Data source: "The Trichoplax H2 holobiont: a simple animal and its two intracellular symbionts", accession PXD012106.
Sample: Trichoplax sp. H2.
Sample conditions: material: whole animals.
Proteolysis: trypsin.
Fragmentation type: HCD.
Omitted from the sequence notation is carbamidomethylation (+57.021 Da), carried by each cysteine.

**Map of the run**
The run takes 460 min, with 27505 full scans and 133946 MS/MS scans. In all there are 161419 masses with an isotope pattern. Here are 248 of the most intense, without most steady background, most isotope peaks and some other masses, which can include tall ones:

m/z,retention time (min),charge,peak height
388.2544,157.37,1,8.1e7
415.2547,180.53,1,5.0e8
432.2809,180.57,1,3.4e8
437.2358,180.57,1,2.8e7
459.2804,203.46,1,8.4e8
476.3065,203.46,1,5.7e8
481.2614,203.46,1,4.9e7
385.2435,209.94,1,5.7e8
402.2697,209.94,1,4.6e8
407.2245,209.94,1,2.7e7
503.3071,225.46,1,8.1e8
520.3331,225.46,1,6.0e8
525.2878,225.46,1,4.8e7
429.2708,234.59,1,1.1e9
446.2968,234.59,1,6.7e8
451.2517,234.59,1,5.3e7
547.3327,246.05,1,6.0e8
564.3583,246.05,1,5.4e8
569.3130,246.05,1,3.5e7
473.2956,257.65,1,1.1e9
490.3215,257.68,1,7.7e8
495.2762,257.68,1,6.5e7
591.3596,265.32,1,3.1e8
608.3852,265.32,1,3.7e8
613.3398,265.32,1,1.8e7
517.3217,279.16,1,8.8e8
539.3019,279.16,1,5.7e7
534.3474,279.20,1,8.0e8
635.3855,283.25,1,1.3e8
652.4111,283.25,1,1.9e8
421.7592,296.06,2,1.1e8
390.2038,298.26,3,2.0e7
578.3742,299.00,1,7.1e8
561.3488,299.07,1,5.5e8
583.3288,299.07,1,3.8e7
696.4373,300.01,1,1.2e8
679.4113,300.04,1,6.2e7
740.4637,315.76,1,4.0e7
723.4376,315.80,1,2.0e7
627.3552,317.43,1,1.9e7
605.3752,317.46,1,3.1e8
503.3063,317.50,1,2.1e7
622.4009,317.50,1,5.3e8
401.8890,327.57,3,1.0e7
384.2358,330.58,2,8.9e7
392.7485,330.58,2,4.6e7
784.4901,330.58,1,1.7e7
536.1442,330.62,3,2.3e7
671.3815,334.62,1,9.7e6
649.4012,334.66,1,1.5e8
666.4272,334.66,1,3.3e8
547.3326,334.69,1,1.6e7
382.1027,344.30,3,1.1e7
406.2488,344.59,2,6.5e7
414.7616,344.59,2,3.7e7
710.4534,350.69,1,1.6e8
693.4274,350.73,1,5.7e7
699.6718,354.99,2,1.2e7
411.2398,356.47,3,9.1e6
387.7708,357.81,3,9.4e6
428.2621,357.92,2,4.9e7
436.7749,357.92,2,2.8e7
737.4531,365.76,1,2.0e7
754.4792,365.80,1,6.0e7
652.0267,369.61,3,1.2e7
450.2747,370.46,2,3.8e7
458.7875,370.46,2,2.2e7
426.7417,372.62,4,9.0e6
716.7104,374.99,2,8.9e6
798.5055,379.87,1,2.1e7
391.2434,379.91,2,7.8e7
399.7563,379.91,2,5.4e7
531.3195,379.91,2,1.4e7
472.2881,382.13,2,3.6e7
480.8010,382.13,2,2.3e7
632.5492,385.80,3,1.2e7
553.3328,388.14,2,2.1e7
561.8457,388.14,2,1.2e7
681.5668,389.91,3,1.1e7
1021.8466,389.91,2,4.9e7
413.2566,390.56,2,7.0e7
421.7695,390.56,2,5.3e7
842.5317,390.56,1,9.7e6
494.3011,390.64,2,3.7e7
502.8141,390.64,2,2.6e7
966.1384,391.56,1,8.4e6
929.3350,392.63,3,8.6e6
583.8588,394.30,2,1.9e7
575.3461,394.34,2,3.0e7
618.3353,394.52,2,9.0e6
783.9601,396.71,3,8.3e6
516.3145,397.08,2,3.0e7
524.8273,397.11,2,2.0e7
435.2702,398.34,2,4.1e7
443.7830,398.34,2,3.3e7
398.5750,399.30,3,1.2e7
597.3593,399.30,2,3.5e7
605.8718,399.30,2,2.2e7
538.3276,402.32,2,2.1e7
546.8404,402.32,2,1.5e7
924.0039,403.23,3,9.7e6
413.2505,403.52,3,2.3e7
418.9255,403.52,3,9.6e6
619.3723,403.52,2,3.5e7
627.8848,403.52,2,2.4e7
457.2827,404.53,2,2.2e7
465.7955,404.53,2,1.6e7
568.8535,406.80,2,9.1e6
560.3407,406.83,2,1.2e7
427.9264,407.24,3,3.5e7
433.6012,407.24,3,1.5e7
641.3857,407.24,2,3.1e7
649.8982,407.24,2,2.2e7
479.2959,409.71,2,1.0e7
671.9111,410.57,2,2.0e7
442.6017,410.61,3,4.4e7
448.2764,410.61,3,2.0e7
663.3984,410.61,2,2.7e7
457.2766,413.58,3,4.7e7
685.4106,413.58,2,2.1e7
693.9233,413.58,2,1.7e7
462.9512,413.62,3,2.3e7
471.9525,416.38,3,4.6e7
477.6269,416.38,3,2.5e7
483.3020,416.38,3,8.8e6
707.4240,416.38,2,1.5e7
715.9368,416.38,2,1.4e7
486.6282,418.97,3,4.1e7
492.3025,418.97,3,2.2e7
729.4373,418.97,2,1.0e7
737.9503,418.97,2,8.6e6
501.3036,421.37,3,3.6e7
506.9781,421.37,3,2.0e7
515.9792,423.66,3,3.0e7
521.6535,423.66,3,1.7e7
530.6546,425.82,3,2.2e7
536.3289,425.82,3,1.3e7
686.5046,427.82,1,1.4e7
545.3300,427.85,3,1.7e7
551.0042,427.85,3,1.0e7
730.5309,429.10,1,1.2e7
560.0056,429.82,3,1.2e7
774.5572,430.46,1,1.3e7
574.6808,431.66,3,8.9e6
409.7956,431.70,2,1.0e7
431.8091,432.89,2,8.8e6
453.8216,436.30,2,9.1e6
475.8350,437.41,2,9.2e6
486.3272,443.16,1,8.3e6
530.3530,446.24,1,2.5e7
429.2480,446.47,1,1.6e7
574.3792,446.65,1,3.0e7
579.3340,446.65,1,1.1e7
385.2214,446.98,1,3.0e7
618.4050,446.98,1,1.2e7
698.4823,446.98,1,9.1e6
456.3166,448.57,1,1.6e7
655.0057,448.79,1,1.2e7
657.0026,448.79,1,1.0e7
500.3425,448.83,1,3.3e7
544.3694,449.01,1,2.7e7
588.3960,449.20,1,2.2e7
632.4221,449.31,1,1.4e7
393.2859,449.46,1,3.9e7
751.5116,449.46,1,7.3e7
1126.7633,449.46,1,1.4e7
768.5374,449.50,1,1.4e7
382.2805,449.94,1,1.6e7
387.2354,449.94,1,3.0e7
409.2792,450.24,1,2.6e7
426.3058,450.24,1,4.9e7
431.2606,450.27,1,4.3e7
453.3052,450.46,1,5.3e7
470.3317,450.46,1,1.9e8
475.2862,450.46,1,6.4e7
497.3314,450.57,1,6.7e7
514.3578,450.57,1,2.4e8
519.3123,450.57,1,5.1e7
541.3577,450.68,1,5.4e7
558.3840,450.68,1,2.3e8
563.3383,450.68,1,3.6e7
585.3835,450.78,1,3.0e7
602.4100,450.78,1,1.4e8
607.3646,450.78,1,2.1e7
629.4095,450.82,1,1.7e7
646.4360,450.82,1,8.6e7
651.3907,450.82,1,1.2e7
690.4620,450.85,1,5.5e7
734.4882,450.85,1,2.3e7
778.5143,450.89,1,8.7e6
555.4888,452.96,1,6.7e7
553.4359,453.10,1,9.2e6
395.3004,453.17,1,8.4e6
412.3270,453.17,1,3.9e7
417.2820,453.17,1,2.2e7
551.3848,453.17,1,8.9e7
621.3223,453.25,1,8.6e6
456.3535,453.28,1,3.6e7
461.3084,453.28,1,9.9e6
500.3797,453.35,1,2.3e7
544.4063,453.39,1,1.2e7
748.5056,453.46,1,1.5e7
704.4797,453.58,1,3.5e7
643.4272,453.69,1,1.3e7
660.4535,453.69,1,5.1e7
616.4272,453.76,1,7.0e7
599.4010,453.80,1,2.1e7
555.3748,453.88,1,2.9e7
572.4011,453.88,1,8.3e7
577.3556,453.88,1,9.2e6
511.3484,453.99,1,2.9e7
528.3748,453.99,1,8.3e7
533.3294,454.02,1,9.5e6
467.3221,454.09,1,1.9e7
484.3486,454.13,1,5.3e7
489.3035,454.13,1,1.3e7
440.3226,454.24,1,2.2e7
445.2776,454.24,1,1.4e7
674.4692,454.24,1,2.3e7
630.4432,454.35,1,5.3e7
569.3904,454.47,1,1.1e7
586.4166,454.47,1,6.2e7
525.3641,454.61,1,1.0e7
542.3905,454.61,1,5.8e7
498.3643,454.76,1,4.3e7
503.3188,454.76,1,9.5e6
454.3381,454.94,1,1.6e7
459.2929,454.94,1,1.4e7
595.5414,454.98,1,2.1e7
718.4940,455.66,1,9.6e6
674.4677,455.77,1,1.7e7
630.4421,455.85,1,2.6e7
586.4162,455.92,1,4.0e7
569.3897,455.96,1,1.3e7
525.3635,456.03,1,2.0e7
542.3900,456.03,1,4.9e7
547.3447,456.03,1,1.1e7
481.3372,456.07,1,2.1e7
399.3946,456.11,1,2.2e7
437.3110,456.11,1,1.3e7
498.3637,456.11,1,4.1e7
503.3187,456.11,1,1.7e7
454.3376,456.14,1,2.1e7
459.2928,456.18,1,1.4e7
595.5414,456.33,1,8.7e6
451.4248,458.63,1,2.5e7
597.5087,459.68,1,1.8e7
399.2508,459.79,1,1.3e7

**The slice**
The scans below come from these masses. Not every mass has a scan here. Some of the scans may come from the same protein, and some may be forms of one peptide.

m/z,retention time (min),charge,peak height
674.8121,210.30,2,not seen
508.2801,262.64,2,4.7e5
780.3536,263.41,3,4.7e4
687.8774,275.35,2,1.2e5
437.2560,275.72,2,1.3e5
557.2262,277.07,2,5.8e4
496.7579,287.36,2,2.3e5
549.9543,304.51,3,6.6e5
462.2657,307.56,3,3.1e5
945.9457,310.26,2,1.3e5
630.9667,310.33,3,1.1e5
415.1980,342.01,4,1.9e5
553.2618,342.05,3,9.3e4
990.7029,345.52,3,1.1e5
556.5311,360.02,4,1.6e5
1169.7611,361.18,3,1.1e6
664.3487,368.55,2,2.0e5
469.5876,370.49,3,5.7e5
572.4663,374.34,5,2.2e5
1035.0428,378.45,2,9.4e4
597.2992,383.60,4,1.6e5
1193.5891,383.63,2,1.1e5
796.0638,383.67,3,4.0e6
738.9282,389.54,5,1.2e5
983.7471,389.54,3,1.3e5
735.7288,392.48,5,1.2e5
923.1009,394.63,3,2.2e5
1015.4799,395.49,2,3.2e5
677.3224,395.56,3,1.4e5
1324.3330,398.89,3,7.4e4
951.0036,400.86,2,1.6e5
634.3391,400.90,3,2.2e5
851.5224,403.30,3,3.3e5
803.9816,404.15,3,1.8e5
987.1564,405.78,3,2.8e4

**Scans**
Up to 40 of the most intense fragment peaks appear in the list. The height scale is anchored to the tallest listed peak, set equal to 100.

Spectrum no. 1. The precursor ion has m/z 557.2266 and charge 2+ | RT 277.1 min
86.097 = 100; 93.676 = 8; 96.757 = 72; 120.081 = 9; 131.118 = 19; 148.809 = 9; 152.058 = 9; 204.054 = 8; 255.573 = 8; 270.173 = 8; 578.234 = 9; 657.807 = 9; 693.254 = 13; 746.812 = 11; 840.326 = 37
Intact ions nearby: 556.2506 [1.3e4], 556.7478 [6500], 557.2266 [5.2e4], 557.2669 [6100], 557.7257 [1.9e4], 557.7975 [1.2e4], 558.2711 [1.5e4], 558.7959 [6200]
Putative peptide: ICFDNECR
Match confidence: good, 90%
Ion assignments: 578.234 -> y4 | 693.254 -> y5 | 840.326 -> y6 | 86.097 -> imm(L/I) | 120.081 -> imm(F)

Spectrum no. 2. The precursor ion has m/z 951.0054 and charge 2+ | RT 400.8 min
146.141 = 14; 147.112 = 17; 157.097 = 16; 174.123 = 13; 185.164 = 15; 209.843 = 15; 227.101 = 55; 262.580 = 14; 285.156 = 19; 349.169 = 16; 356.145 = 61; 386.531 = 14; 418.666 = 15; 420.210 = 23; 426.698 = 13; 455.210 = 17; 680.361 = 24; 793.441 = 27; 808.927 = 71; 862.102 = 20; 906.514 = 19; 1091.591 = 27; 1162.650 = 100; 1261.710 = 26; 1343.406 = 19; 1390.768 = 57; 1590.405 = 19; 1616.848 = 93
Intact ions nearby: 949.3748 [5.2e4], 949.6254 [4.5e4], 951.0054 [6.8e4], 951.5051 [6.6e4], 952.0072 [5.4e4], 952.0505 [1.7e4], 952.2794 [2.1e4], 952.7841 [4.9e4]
Putative peptide: VGQPEEVANAILFLASDK
Match confidence: firm, 99%
Ion assignments: 147.112 -> y1 | 349.169 -> y3 | 420.210 -> y4 | 680.361 -> y6 | 793.441 -> y7 | 906.514 -> y8 | 1091.591 -> y10 | 1162.650 -> y11 | 1261.710 -> y12 | 1390.768 -> y13 | 1616.848 -> y15 | 808.927 -> y15^2 | 157.097 -> b2 | 285.156 -> b3 | 227.101 -> int(PE) | 356.145 -> int(PEE) | 455.210 -> int(PEEV)

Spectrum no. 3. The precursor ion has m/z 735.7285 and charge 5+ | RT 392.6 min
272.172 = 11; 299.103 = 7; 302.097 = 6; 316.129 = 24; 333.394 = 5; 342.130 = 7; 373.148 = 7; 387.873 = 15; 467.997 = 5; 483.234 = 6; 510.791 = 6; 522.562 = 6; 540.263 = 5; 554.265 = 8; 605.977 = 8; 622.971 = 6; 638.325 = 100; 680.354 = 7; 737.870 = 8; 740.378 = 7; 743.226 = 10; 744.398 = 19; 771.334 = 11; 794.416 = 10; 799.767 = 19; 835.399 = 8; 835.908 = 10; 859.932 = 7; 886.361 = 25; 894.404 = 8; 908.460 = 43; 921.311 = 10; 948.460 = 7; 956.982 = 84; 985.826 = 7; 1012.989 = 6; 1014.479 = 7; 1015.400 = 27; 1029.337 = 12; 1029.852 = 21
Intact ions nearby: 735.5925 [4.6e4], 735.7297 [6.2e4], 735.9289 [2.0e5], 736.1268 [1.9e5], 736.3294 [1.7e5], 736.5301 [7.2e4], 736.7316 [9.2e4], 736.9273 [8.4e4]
Putative peptide: KPEDWDDEMDGEWEPPMIDNPEFKGEWKPK
Match confidence: good, 90%
Ion assignments: 744.398 -> y6 | 680.354 -> y11^2 | 737.870 -> y12^2 | 794.416 -> y13^2 | 859.932 -> y14^2 | 908.460 -> y15^2 | 605.977 -> y15^3 | 956.982 -> y16^2 | 638.325 -> y16^3 | 771.334 -> b6 | 886.361 -> b7 | 1015.400 -> b8 | 948.460 -> y16-17^2 | 1012.989 -> y17-17^2 | 302.097 -> int(DGE) | 316.129 -> int(EW) | 342.130 -> int(PED) | 373.148 -> int(GEW) | 554.265 -> int(PPMID)

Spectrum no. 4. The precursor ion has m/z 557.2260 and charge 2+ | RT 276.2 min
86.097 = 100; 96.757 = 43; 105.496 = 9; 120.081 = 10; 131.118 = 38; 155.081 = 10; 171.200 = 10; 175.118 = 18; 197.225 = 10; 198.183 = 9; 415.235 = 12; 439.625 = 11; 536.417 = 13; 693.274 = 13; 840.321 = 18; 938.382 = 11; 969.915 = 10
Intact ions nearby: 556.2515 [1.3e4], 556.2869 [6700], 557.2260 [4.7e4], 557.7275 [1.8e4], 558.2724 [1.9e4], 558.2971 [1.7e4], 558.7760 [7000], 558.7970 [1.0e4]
Putative peptide: ICFDNECR
Match confidence: good, 90%
Ion assignments: 175.118 -> y1 | 693.274 -> y5 | 840.321 -> y6 | 86.097 -> imm(L/I) | 120.081 -> imm(F)

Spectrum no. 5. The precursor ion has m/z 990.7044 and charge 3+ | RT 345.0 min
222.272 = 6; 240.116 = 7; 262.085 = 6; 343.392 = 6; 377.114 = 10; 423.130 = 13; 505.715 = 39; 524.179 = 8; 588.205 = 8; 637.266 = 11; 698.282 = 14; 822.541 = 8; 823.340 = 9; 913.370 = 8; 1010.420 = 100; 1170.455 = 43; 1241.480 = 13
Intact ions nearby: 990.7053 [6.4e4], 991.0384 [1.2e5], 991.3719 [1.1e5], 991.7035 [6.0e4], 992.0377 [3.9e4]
Putative peptide: TCDFIADCGDGSDEWACPSQCDFEK
Match confidence: good, 90%
Ion assignments: 698.282 -> y5 | 913.370 -> y7 | 1010.420 -> y8 | 505.715 -> y8^2 | 1170.455 -> y9 | 1241.480 -> y10 | 262.085 -> b2 | 377.114 -> b3 | 524.179 -> b4 | 637.266 -> b5 | 823.340 -> b7 | 423.130 -> int(CDF) | 588.205 -> int(PSQCD)

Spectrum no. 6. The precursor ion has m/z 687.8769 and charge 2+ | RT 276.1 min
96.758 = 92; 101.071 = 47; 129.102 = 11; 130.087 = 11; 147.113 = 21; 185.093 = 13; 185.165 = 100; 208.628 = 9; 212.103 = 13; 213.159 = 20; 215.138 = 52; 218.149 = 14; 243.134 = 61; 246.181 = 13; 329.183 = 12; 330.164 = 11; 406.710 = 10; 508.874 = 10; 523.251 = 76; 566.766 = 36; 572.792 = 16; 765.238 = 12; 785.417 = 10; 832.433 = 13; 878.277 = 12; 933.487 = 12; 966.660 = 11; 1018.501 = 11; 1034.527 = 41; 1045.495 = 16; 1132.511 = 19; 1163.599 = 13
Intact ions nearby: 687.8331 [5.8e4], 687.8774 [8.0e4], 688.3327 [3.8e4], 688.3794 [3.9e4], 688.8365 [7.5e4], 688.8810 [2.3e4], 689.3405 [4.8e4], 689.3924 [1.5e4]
Putative peptide: LVQTTLQTDEVK
Match confidence: firm, 99%
Ion assignments: 147.113 -> y1 | 246.181 -> y2 | 832.433 -> y7 | 933.487 -> y8 | 1034.527 -> y9 | 213.159 -> b2 | 129.102 -> y1-18 | 130.087 -> y1-17 | 572.792 -> y10-18^2 | 185.165 -> a2 | 329.183 -> int(VQT) | 101.071 -> imm(Q)

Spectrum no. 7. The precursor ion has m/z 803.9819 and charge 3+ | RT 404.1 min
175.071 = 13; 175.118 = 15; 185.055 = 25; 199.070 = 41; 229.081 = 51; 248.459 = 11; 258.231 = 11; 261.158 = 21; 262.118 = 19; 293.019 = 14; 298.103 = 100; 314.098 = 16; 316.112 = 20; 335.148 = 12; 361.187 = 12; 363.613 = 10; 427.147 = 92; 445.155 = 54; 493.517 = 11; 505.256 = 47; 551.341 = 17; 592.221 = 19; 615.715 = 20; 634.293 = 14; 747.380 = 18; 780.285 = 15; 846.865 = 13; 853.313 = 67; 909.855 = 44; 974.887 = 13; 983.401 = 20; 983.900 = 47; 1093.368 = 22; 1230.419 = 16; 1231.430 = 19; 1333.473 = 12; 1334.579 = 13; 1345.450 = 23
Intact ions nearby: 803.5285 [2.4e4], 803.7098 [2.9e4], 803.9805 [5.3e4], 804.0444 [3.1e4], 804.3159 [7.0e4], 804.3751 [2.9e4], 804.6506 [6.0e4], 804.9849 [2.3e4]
Putative peptide: unassigned

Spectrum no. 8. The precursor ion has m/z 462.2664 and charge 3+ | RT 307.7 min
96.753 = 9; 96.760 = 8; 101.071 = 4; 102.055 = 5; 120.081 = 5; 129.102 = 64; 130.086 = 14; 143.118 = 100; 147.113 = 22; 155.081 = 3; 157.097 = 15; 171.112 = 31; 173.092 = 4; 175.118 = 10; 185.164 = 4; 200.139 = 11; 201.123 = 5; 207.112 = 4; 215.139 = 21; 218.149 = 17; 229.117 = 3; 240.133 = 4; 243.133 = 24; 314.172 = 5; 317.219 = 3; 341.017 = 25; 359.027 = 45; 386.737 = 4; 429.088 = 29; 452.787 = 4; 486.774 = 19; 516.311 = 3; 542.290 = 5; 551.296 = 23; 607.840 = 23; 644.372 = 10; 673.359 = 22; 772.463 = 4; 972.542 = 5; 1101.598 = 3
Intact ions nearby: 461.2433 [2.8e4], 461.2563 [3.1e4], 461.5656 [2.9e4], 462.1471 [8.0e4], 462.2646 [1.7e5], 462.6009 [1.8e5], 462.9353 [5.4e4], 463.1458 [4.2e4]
Putative peptide: AVIEAEKQAQVAK
Match confidence: firm, 99%
Ion assignments: 147.113 -> y1 | 218.149 -> y2 | 317.219 -> y3 | 516.311 -> y5 | 644.372 -> y6 | 772.463 -> y7 | 386.737 -> y7^2 | 972.542 -> y9 | 486.774 -> y9^2 | 1101.598 -> y10 | 551.296 -> y10^2 | 607.840 -> y11^2 | 171.112 -> b2 | 129.102 -> y1-18 | 130.086 -> y1-17 | 200.139 -> y2-18 | 201.123 -> y2-17 | 314.172 -> y6-17^2 | 542.290 -> y10-18^2 | 143.118 -> a2 | 215.139 -> int(IE-28) | 243.133 -> int(IE) | 101.071 -> imm(Q) | 102.055 -> imm(E)

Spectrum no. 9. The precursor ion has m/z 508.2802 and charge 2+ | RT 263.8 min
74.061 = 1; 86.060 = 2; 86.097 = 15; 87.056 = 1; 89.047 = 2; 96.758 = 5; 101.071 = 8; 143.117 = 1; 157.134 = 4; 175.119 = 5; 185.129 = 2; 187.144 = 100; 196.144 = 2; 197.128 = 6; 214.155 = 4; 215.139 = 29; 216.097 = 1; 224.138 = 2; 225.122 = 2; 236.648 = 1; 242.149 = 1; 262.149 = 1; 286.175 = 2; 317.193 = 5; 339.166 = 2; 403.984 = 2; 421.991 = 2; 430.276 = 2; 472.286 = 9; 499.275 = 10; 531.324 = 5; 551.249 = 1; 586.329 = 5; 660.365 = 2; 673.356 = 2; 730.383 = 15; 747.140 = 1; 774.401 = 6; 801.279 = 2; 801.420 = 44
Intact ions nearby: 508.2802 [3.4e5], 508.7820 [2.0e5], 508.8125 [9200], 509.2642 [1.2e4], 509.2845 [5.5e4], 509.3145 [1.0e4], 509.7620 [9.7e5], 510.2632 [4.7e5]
Putative peptide: TLAGSNPISR
Match confidence: firm, 99%
Ion assignments: 175.119 -> y1 | 262.149 -> y2 | 472.286 -> y4 | 586.329 -> y5 | 673.356 -> y6 | 730.383 -> y7 | 801.420 -> y8 | 215.139 -> b2 | 286.175 -> b3 | 197.128 -> b2-18 | 74.061 -> a1 | 187.144 -> a2 | 499.275 -> p-18^2 | 157.134 -> int(LA-28) | 185.129 -> int(LA) | 216.097 -> int(AGS) | 242.149 -> int(LAG) | 86.097 -> imm(L/I) | 87.056 -> imm(N)

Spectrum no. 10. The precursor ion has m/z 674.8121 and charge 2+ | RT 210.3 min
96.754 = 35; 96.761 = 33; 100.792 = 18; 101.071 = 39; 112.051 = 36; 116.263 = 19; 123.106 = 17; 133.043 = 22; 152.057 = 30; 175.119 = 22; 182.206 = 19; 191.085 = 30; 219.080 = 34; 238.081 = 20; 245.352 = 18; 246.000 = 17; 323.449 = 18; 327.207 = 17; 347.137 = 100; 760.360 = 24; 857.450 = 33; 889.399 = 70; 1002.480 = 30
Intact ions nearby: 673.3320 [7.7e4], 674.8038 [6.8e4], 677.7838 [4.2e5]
Putative peptide: M[+15.9949]AQIEDEGNVAR
Match confidence: good, 90%
Ion assignments: 175.119 -> y1 | 760.360 -> y7 | 889.399 -> y8 | 1002.480 -> y9 | 219.080 -> b2 | 347.137 -> b3 | 191.085 -> a2 | 101.071 -> imm(Q)

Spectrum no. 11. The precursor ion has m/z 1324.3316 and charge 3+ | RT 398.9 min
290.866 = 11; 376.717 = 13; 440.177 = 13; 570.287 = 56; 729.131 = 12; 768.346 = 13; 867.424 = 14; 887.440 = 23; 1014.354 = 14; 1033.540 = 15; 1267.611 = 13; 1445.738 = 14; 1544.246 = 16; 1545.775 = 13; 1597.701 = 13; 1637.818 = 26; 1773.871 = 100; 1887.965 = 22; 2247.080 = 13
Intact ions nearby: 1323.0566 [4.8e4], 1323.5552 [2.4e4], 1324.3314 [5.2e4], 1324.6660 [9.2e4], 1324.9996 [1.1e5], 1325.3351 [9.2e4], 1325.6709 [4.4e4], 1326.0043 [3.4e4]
Putative peptide: NLDNLQSVAQSCADVEKLVLPADLTNESLTDEIVEK
Match confidence: tentative, 60%
Ion assignments: 1033.540 -> y9 | 1773.871 -> y16 | 887.440 -> y16^2 | 570.287 -> b5 | 440.177 -> b4-17 | 768.346 -> b7-17 | 867.424 -> b8-17

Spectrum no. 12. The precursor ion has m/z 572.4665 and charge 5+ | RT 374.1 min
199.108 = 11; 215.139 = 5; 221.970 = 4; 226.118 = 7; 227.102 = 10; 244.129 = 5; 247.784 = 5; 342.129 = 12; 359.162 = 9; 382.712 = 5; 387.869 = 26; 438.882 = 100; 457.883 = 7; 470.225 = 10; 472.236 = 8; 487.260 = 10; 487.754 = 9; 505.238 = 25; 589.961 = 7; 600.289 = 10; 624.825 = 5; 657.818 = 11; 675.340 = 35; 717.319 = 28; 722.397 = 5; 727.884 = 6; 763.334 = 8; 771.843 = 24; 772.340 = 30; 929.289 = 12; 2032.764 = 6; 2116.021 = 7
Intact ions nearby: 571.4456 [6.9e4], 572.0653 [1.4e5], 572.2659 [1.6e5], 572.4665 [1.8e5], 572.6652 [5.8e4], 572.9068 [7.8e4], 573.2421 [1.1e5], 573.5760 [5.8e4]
Putative peptide: KPEDWDDNAKIDDPEDKKPDGWDK via the M+2 peak
Match confidence: tentative, 60%
Ion assignments: 505.238 -> y4 | 717.319 -> y6 | 359.162 -> y6^2 | 487.260 -> y8^2 | 657.818 -> y11^2 | 438.882 -> y11^3 | 470.225 -> b4 | 771.843 -> b13^2 | 244.129 -> y2-18 | 600.289 -> y10-18^2 | 227.102 -> b4-17^2 | 763.334 -> b13-17^2 | 342.129 -> int(PED) | 472.236 -> int(KIDD) | 772.340 -> b13^2 iso1

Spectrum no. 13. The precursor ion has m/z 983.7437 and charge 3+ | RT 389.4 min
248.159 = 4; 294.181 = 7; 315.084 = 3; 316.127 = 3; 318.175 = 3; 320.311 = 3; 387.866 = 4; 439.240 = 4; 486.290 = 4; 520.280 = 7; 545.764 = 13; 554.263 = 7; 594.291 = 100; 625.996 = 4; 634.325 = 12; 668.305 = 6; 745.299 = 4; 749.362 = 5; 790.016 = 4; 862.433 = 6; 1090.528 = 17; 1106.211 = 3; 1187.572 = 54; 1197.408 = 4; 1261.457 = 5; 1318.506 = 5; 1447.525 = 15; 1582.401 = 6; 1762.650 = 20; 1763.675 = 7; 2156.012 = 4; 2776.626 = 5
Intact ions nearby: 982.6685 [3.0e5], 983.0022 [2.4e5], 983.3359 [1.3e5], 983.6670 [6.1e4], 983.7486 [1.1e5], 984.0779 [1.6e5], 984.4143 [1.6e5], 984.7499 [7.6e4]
Putative peptide: KPEDWDDEMDGEWEPPMIDNPEFK
Match confidence: good, 90%
Ion assignments: 294.181 -> y2 | 520.280 -> y4 | 634.325 -> y5 | 862.433 -> y7 | 1090.528 -> y9 | 545.764 -> y9^2 | 1187.572 -> y10 | 594.291 -> y10^2 | 1261.457 -> b10 | 1318.506 -> b11 | 1447.525 -> b12 | 1762.650 -> b14 | 316.127 -> int(EW) | 439.240 -> int(PPMI) | 554.263 -> int(PPMID) | 668.305 -> int(PPMIDN)

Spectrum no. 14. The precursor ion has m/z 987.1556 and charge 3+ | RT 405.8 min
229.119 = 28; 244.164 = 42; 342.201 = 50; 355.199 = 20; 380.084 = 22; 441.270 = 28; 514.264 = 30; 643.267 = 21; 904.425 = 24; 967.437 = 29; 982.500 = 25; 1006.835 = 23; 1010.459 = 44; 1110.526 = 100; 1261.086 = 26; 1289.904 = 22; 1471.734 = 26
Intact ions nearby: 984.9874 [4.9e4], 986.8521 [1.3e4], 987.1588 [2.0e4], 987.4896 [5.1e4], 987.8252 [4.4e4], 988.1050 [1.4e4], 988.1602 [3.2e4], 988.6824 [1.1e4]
Putative peptide: LDIVWLSISDSVEDLQLEAGDCKEPK
Match confidence: good, 90%
Ion assignments: 244.164 -> y2 | 904.425 -> y8 | 1010.459 -> y18^2 | 1110.526 -> y20^2 | 229.119 -> b2 | 342.201 -> b3 | 441.270 -> b4 | 355.199 -> y3-18 | 514.264 -> int(DIVW)

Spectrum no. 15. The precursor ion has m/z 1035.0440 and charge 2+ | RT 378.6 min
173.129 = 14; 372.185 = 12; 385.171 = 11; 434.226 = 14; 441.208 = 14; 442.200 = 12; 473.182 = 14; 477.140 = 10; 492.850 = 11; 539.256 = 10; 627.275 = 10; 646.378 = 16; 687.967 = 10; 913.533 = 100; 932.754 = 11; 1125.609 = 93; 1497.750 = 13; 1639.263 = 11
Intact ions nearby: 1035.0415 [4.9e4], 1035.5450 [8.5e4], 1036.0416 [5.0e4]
Putative peptide: SISGNLGSDIPDPGIVLEGTK
Match confidence: tentative, 60%
Ion assignments: 434.226 -> y4 | 646.378 -> y6 | 913.533 -> y9 | 1125.609 -> y11 | 441.208 -> b5-18 | 442.200 -> b5-17 | 173.129 -> a2 | 372.185 -> int(ISGN)

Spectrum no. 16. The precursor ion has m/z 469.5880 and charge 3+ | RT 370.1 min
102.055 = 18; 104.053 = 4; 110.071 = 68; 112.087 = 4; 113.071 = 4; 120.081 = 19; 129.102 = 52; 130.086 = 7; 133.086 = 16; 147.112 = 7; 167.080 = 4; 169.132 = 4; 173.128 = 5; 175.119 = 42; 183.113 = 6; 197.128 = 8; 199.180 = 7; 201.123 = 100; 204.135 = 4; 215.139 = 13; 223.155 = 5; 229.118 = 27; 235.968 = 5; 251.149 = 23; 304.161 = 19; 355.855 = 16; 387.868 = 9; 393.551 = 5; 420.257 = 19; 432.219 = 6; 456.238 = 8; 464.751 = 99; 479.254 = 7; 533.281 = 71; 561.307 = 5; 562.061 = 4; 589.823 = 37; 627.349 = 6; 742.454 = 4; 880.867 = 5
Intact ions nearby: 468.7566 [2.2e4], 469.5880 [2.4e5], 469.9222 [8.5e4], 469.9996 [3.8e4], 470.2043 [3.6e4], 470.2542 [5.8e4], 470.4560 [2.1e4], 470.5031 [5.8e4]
Putative peptide: DLLHPNRKEER
Match confidence: firm, 99%
Ion assignments: 175.119 -> y1 | 304.161 -> y2 | 464.751 -> y7^2 | 533.281 -> y8^2 | 355.855 -> y8^3 | 589.823 -> y9^2 | 393.551 -> y9^3 | 229.118 -> b2 | 456.238 -> y7-17^2 | 201.123 -> a2 | 223.155 -> int(LH-28) | 251.149 -> int(LH) | 102.055 -> imm(E) | 110.071 -> imm(H) | 112.087 -> imm(R-17)

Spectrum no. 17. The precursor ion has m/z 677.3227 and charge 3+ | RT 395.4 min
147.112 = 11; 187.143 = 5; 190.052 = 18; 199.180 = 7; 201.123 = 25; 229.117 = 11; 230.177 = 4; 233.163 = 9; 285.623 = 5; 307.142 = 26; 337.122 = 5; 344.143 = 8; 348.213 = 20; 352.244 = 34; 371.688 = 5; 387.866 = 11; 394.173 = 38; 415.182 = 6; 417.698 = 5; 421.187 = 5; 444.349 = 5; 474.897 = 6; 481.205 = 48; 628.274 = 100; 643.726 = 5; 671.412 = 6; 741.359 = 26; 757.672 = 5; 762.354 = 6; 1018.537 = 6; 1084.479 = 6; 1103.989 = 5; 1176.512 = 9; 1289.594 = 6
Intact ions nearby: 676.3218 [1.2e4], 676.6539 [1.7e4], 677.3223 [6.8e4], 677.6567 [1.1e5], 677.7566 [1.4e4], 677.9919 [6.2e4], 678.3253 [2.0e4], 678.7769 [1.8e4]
Putative peptide: GSGFQGDIALDDLLFSSCK
Match confidence: firm, 99%
Ion assignments: 147.112 -> y1 | 307.142 -> y2 | 394.173 -> y3 | 481.205 -> y4 | 628.274 -> y5 | 741.359 -> y6 | 1176.512 -> b12 | 1289.594 -> b13 | 201.123 -> int(DI-28) | 229.117 -> int(DI) | 344.143 -> int(LDD) | 415.182 -> int(ALDD)

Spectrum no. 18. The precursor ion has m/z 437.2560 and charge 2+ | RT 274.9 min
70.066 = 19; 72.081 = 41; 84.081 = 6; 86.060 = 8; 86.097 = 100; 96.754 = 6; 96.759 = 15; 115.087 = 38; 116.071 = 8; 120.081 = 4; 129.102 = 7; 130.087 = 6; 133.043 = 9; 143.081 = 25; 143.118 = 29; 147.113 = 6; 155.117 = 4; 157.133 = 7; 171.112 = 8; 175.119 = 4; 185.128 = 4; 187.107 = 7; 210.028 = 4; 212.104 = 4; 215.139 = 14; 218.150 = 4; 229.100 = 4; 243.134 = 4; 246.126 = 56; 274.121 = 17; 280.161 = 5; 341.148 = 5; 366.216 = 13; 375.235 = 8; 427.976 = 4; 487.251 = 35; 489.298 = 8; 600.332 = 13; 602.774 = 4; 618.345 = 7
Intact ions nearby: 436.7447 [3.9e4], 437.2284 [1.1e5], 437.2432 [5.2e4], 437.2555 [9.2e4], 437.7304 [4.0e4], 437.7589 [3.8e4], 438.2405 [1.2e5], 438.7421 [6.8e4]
Putative peptide: AALESAIAK
Match confidence: firm, 98%
Ion assignments: 147.113 -> y1 | 218.150 -> y2 | 489.298 -> y5 | 618.345 -> y6 | 366.216 -> y7^2 | 143.081 -> b2 | 129.102 -> y1-18 | 130.087 -> y1-17 | 600.332 -> y6-18 | 115.087 -> a2 | 84.081 -> imm(K-17) | 86.097 -> imm(L/I)

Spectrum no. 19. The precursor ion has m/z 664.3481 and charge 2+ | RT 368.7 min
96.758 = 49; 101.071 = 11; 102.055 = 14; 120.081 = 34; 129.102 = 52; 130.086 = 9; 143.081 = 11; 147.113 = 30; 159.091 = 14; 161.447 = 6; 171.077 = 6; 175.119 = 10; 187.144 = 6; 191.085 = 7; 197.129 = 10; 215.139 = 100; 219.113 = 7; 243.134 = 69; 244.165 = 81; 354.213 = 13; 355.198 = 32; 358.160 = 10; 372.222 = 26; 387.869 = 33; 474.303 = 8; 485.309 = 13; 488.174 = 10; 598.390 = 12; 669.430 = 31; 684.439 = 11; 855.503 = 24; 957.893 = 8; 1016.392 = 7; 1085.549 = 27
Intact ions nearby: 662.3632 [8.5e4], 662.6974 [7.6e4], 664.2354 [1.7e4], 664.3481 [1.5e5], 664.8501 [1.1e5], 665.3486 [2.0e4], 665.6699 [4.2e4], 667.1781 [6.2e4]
Putative peptide: LEDDWALLQPK
Match confidence: firm, 99%
Ion assignments: 147.113 -> y1 | 244.165 -> y2 | 372.222 -> y3 | 485.309 -> y4 | 598.390 -> y5 | 669.430 -> y6 | 855.503 -> y7 | 243.134 -> b2 | 358.160 -> b3 | 129.102 -> y1-18 | 130.086 -> y1-17 | 354.213 -> y3-18 | 355.198 -> y3-17 | 215.139 -> a2 | 488.174 -> int(DDWA) | 101.071 -> imm(Q) | 102.055 -> imm(E) | 159.091 -> imm(W)

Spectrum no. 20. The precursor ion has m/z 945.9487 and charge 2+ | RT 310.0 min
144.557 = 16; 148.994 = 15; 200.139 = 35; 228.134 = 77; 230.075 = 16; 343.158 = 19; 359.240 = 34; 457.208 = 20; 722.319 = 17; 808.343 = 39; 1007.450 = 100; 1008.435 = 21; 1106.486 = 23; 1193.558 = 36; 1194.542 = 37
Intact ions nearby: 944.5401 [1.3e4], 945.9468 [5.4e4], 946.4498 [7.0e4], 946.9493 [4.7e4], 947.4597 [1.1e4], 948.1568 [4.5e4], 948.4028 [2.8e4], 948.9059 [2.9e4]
Putative peptide: NLDNLQSVAQSCADVEK
Match confidence: good, 90%
Ion assignments: 808.343 -> y7 | 1007.450 -> y9 | 1193.558 -> y11 | 228.134 -> b2 | 343.158 -> b3 | 457.208 -> b4 | 200.139 -> a2 | 230.075 -> int(DN)

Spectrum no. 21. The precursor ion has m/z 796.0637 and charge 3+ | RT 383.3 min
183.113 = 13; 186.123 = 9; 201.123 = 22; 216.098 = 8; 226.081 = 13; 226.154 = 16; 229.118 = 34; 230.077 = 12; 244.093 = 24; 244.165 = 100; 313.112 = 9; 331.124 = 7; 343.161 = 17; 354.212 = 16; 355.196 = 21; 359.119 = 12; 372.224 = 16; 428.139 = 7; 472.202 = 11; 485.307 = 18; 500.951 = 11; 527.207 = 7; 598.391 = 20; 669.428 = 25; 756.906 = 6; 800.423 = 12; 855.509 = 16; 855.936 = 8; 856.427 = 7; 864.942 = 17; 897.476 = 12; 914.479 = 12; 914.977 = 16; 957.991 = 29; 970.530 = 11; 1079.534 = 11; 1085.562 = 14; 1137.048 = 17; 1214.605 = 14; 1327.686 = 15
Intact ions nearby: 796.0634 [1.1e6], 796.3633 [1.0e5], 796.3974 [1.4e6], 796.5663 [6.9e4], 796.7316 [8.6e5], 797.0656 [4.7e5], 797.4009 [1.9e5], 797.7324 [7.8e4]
Relative to scan 19, this peptide measures about 1058.49 Da heavier. Recurring here: scan 19's y2, y3, y4, y5, y6 and y7.
Putative peptide: IDNESVESGKLEDDWALLQPK
Match confidence: firm, 99%
Ion assignments: 244.165 -> y2 | 372.224 -> y3 | 485.307 -> y4 | 598.391 -> y5 | 669.428 -> y6 | 855.509 -> y7 | 970.530 -> y8 | 1085.562 -> y9 | 1214.605 -> y10 | 1327.686 -> y11 | 756.906 -> y13^2 | 800.423 -> y14^2 | 864.942 -> y15^2 | 914.479 -> y16^2 | 957.991 -> y17^2 | 1079.534 -> y19^2 | 1137.048 -> y20^2 | 229.118 -> b2 | 343.161 -> b3 | 472.202 -> b4 | 226.154 -> y2-18 | 354.212 -> y3-18 | 355.196 -> y3-17 | 855.936 -> y15-18^2 | 856.427 -> y15-17^2 | 201.123 -> a2 | 186.123 -> int(GK) | 216.098 -> int(NE-28) | 226.081 -> int(NE-18) | 230.077 -> int(DN) | 244.093 -> int(NE) | 313.112 -> int(NES-18) | 331.124 -> int(NES) | 359.119 -> int(DNE) | 914.977 -> y16^2 iso1

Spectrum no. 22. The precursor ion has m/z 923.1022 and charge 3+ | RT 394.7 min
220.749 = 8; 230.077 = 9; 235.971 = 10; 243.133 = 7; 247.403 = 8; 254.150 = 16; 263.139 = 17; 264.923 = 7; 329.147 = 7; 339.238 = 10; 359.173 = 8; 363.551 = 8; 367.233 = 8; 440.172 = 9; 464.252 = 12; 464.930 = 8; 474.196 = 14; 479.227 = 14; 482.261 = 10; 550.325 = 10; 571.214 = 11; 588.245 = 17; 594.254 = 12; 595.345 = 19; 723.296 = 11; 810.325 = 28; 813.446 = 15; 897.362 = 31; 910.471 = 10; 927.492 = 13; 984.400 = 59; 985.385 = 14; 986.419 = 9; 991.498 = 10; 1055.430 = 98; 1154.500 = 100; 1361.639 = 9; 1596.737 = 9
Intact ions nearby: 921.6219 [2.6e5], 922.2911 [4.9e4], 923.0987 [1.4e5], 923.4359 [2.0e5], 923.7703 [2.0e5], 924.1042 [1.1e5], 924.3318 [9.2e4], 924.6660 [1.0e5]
Putative peptide: GPVLDIAFNPFNDNVVASSSEDCTAK
Match confidence: firm, 99%
Ion assignments: 479.227 -> y4 | 594.254 -> y5 | 723.296 -> y6 | 810.325 -> y7 | 897.362 -> y8 | 984.400 -> y9 | 1055.430 -> y10 | 1154.500 -> y11 | 254.150 -> b3 | 367.233 -> b4 | 482.261 -> b5 | 595.345 -> b6 | 813.446 -> b8 | 927.492 -> b9 | 464.252 -> b5-18 | 910.471 -> b9-17 | 339.238 -> a4 | 230.077 -> int(ND) | 329.147 -> int(DNV) | 359.173 -> int(FNP) | 474.196 -> int(PFND) | 588.245 -> int(PFNDN)

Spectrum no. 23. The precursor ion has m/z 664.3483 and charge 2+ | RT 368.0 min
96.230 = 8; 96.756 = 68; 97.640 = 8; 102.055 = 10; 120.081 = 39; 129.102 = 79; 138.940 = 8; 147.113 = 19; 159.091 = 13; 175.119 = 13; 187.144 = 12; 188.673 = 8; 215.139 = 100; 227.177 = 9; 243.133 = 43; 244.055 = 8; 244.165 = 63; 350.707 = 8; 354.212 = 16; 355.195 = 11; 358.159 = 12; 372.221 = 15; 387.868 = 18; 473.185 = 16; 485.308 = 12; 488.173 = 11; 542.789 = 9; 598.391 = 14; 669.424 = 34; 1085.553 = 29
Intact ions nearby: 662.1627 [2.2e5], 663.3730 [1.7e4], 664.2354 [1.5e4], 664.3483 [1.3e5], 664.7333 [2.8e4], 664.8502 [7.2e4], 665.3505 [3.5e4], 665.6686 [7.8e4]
Same precursor as scan 19. The peaks in common include that scan's b2, b3, y1, y2, y3, y4, y5 and y6.
Putative peptide: LEDDWALLQPK
Match confidence: firm, 99%
Ion assignments: 147.113 -> y1 | 244.165 -> y2 | 372.221 -> y3 | 485.308 -> y4 | 598.391 -> y5 | 669.424 -> y6 | 1085.553 -> y9 | 243.133 -> b2 | 358.159 -> b3 | 473.185 -> b4 | 129.102 -> y1-18 | 354.212 -> y3-18 | 355.195 -> y3-17 | 215.139 -> a2 | 227.177 -> int(LL) | 488.173 -> int(DDWA) | 102.055 -> imm(E) | 159.091 -> imm(W)

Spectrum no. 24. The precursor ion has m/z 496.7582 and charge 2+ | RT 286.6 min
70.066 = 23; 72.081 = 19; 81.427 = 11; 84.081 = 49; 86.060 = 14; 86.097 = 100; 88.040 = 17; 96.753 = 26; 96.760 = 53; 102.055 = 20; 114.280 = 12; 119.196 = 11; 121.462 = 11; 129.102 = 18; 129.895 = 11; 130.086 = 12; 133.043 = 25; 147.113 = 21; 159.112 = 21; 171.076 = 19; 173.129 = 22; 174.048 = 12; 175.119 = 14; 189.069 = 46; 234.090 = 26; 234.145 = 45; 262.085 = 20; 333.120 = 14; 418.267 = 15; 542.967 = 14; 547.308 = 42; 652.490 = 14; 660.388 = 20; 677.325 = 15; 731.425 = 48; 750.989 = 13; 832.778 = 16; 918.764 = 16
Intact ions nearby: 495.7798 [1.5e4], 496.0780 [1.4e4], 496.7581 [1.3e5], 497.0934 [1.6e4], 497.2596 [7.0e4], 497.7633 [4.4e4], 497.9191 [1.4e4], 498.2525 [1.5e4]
Putative peptide: CTALELASK
Match confidence: firm, 99%
Ion assignments: 147.113 -> y1 | 234.145 -> y2 | 418.267 -> y4 | 547.308 -> y5 | 660.388 -> y6 | 731.425 -> y7 | 262.085 -> b2 | 333.120 -> b3 | 129.102 -> y1-18 | 130.086 -> y1-17 | 133.043 -> a1 | 234.090 -> a2 | 84.081 -> imm(K-17) | 86.097 -> imm(L/I) | 102.055 -> imm(E)

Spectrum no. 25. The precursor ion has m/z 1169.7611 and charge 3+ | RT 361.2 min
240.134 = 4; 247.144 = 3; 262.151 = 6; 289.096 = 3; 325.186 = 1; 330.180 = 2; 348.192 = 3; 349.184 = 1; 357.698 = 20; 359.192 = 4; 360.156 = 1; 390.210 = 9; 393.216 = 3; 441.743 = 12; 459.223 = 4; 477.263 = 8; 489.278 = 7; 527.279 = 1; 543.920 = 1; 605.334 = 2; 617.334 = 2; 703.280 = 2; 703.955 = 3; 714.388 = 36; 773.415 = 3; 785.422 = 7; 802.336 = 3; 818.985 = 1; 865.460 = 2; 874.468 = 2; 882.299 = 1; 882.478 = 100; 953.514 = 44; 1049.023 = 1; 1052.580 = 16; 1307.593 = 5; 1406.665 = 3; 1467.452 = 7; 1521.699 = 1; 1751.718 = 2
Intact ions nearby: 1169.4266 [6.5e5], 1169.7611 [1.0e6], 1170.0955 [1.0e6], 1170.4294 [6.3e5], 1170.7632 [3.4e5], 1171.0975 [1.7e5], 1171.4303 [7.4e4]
Putative peptide: no peptide assigned

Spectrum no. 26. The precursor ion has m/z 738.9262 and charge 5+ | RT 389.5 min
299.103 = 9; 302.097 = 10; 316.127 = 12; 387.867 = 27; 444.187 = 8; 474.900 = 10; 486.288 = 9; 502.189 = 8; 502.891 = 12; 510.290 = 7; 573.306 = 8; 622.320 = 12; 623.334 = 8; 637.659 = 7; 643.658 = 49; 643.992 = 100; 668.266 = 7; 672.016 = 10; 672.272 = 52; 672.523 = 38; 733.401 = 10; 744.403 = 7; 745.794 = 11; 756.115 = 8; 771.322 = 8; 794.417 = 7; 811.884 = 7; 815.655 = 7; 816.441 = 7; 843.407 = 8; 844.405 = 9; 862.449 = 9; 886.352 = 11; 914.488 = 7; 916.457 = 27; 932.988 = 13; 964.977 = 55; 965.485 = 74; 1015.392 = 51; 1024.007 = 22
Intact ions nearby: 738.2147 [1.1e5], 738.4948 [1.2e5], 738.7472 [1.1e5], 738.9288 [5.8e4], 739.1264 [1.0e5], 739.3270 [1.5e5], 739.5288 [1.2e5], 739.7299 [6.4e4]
Relative to scan 3, this peptide measures about 15.99 Da heavier. The peaks in common include scan 3's b6, b7, b8, y6 and y13^2. Shifted by that mass, divided by the ion's charge: scan 3's y15^2 to 916.457, y16^2 to 964.977, y16^3 to 643.658.
Putative peptide: KPEDWDDEMDGEWEPPM[+15.9949]IDNPEFKGEWKPK
Match confidence: good, 90%
Ion assignments: 744.403 -> y6 | 510.290 -> y8^2 | 623.334 -> y10^2 | 794.417 -> y13^2 | 916.457 -> y15^2 | 964.977 -> y16^2 | 643.658 -> y16^3 | 771.322 -> b6 | 886.352 -> b7 | 1015.392 -> b8 | 932.988 -> y16-64^2 | 302.097 -> int(DGE) | 502.189 -> int(GEWE) | 643.992 -> y16^3 iso1 | 965.485 -> y16^2 iso1

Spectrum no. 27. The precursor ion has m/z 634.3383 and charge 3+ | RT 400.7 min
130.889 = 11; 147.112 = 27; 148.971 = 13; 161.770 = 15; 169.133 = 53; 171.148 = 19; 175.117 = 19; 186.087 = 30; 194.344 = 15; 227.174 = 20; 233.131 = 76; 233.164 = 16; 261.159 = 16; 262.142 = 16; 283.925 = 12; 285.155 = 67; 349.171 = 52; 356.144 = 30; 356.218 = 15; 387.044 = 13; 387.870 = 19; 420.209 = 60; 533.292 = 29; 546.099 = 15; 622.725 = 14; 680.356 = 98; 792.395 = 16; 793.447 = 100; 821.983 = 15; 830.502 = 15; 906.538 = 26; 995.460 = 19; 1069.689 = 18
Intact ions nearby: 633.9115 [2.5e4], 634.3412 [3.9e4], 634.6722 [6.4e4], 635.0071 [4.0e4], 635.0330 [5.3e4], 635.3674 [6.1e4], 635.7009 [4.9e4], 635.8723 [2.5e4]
The same neutral mass as scan 2, at another charge and at about the same time. Recurring here: that scan's b3, y1, y3, y4, y6 and y7.
Putative peptide: VGQPEEVANAILFLASDK
Match confidence: firm, 99%
Ion assignments: 147.112 -> y1 | 262.142 -> y2 | 349.171 -> y3 | 420.209 -> y4 | 533.292 -> y5 | 680.356 -> y6 | 793.447 -> y7 | 906.538 -> y8 | 285.155 -> b3 | 792.395 -> b8-18 | 186.087 -> int(GQ) | 227.174 -> int(IL) | 233.164 -> int(LF-28) | 261.159 -> int(LF) | 356.144 -> int(PEE)

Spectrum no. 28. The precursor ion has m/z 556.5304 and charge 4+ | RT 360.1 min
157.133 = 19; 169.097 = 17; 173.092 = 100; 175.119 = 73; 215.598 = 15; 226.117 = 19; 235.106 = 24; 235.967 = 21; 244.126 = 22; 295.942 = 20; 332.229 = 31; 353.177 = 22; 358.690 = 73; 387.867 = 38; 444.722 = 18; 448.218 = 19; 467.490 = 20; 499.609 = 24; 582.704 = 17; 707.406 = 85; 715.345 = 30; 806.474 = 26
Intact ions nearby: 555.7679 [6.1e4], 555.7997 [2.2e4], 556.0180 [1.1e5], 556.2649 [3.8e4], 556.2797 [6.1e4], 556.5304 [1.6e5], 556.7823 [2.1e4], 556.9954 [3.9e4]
Putative peptide: TAALKDGNDNSEEAVDFIGKK via the M+1 peak
Match confidence: good, 90%
Ion assignments: 332.229 -> y3 | 707.406 -> y6 | 806.474 -> y7 | 173.092 -> b2 | 244.126 -> b3 | 226.117 -> b3-18

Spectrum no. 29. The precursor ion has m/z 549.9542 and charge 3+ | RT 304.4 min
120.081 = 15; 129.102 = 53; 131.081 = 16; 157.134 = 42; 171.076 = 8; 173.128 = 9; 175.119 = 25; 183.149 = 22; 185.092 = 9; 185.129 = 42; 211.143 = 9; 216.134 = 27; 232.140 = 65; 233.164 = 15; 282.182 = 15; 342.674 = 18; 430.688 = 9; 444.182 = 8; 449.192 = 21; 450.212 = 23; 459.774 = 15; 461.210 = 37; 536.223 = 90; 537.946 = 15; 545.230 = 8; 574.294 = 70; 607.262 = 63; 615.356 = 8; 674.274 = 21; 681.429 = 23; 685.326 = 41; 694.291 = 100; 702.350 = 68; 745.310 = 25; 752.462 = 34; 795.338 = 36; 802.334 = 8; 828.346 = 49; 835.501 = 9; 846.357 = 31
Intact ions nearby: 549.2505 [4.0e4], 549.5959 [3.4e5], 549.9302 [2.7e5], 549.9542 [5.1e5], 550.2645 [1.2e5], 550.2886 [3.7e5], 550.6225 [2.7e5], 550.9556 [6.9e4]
Putative peptide: LASKPIAATTSASNCR
Match confidence: firm, 99%
Ion assignments: 175.119 -> y1 | 449.192 -> y3 | 536.223 -> y4 | 607.262 -> y5 | 694.291 -> y6 | 795.338 -> y7 | 185.129 -> b2 | 681.429 -> b7 | 752.462 -> b8 | 835.501 -> b9-18 | 157.134 -> a2 | 183.149 -> int(PI-28) | 211.143 -> int(PI) | 216.134 -> int(SK) | 282.182 -> int(PIA)
Likely also present: SERGDEATVQLNDGR [z=3] - 232.140 -> y2 | 461.210 -> y4 | 545.230 -> b5 | 574.294 -> y5 | 674.274 -> b6 | 702.350 -> y6 | 745.310 -> b7 | 846.357 -> b8

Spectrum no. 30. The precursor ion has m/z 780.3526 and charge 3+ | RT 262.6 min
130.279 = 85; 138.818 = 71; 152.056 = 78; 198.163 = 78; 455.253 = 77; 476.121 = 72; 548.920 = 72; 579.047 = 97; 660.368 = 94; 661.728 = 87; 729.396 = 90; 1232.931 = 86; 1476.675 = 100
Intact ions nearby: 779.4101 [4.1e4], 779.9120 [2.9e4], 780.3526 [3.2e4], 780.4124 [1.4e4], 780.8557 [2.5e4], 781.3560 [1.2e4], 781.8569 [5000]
Putative peptide: VTSTECNAKGDNESDADLTGVR
Match confidence: tentative, 60%
Ion assignments: 660.368 -> y6 | 1476.675 -> y14

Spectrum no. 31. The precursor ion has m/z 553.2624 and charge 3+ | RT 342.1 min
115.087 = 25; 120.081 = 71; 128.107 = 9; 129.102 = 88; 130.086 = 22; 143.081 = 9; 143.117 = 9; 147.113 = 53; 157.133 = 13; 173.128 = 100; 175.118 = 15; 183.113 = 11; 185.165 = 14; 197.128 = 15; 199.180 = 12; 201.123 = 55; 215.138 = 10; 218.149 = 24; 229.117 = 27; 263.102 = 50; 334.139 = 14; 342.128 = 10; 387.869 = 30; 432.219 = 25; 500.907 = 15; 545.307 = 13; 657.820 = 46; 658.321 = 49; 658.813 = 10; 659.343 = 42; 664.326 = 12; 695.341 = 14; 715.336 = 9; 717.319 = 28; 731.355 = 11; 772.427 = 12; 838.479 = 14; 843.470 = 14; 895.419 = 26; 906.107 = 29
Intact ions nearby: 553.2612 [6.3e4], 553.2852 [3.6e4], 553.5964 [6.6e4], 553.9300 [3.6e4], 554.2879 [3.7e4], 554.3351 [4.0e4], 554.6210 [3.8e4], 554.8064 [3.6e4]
Putative peptide: IDDPEDKKPDGWDK
Match confidence: good, 90%
Ion assignments: 147.113 -> y1 | 717.319 -> y6 | 657.820 -> y11^2 | 715.336 -> y12^2 | 229.117 -> b2 | 129.102 -> y1-18 | 130.086 -> y1-17 | 201.123 -> a2 | 342.128 -> int(DPE) | 658.321 -> y11^2 iso1

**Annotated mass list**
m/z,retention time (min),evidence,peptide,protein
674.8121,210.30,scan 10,M[+15.9949]AQIEDEGNVAR,Band 7 domain-containing protein (B3S634)
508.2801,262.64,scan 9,TLAGSNPISR,MAM domain-containing protein (B3S5U0)
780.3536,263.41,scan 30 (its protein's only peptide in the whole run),VTSTECNAKGDNESDADLTGVR (uncertain),"Signal recognition particle receptor subunit beta (B3RZJ2), if the peptide is right (rests on one peptide)"
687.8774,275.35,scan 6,LVQTTLQTDEVK,Band 7 domain-containing protein (B3S634)
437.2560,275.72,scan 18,AALESAIAK,cystathionine gamma-lyase (B3S3V3)
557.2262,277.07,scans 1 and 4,ICFDNECR,Uncharacterized protein (B3SAV4)
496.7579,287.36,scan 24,CTALELASK,Uncharacterized protein (B3RXK7)
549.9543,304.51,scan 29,LASKPIAATTSASNCR,MAM domain-containing protein (B3S5U0)
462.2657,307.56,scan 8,AVIEAEKQAQVAK,Band 7 domain-containing protein (B3S634)
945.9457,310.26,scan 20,NLDNLQSVAQSCADVEK,Uncharacterized protein (B3RXK7)
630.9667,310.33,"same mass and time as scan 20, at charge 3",NLDNLQSVAQSCADVEK,Uncharacterized protein (B3RXK7)
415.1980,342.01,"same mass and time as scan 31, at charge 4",IDDPEDKKPDGWDK,Calreticulin (B3S3X6)
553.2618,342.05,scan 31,IDDPEDKKPDGWDK,Calreticulin (B3S3X6)
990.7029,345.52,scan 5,TCDFIADCGDGSDEWACPSQCDFEK,MAM domain-containing protein (B3S5U0)
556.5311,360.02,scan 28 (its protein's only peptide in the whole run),TAALKDGNDNSEEAVDFIGKK via the M+1 peak,Signal recognition particle receptor subunit beta (B3RZJ2) (rests on one peptide)
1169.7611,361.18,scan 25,not assigned,-
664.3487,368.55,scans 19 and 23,LEDDWALLQPK,Calreticulin (B3S3X6)
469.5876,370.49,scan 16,DLLHPNRKEER,40S ribosomal protein S27 (B3RU20)
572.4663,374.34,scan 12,KPEDWDDNAKIDDPEDKKPDGWDK via the M+2 peak (uncertain),"Calreticulin (B3S3X6), if the peptide is right"
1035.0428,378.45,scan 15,SISGNLGSDIPDPGIVLEGTK (uncertain),"Uncharacterized protein (B3SAV4), if the peptide is right"
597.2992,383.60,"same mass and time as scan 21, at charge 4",IDNESVESGKLEDDWALLQPK,Calreticulin (B3S3X6)
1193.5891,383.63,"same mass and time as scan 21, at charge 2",IDNESVESGKLEDDWALLQPK,Calreticulin (B3S3X6)
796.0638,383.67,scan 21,IDNESVESGKLEDDWALLQPK,Calreticulin (B3S3X6)
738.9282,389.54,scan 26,KPEDWDDEMDGEWEPPM[+15.9949]IDNPEFKGEWKPK,Calreticulin (B3S3X6)
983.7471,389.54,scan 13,KPEDWDDEMDGEWEPPMIDNPEFK,Calreticulin (B3S3X6)
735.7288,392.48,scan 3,KPEDWDDEMDGEWEPPMIDNPEFKGEWKPK,Calreticulin (B3S3X6)
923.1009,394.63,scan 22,GPVLDIAFNPFNDNVVASSSEDCTAK,Coronin (B3S666)
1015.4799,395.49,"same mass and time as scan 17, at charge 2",GSGFQGDIALDDLLFSSCK,MAM domain-containing protein (B3S5U0)
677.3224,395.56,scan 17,GSGFQGDIALDDLLFSSCK,MAM domain-containing protein (B3S5U0)
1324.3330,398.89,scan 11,NLDNLQSVAQSCADVEKLVLPADLTNESLTDEIVEK (uncertain),"Uncharacterized protein (B3RXK7), if the peptide is right"
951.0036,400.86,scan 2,VGQPEEVANAILFLASDK,Uncharacterized protein (B3RXK7)
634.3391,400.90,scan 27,VGQPEEVANAILFLASDK,Uncharacterized protein (B3RXK7)
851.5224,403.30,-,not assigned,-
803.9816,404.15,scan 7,not assigned,-
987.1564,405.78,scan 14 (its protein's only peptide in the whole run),LDIVWLSISDSVEDLQLEAGDCKEPK,FAM62 (rests on one peptide)

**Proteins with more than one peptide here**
- Scans 2, 20, 24 and 27: 3 peptides of Uncharacterized protein (TRIADDRAFT_63298, B3RXK7, Trichoplax adhaerens). These scans cover residues 33-49, 159-167 and 210-227 of its 248 residues. Scan 11 may belong here too.
- Scans 3, 13, 19, 21, 23, 26 and 31: 5 peptides of Calreticulin (TRIADDRAFT_63359, B3S3X6, Trichoplax adhaerens). These scans cover residues 186-206, 225-238 and 249-278 of its 411 residues. Scan 12 may belong here too.
- Scans 5, 9, 17 and 29: 4 peptides of MAM domain-containing protein (TRIADDRAFT_64188, B3S5U0, Trichoplax adhaerens). These scans cover residues 2446-2464, 2575-2590, 2721-2745 and 3651-3660 of its 4197 residues.
- Scans 6, 8 and 10: 3 peptides of Band 7 domain-containing protein (TRIADDRAFT_38143, B3S634, Trichoplax adhaerens). These scans cover residues 60-71, 213-225 and 241-252 of its 323 residues.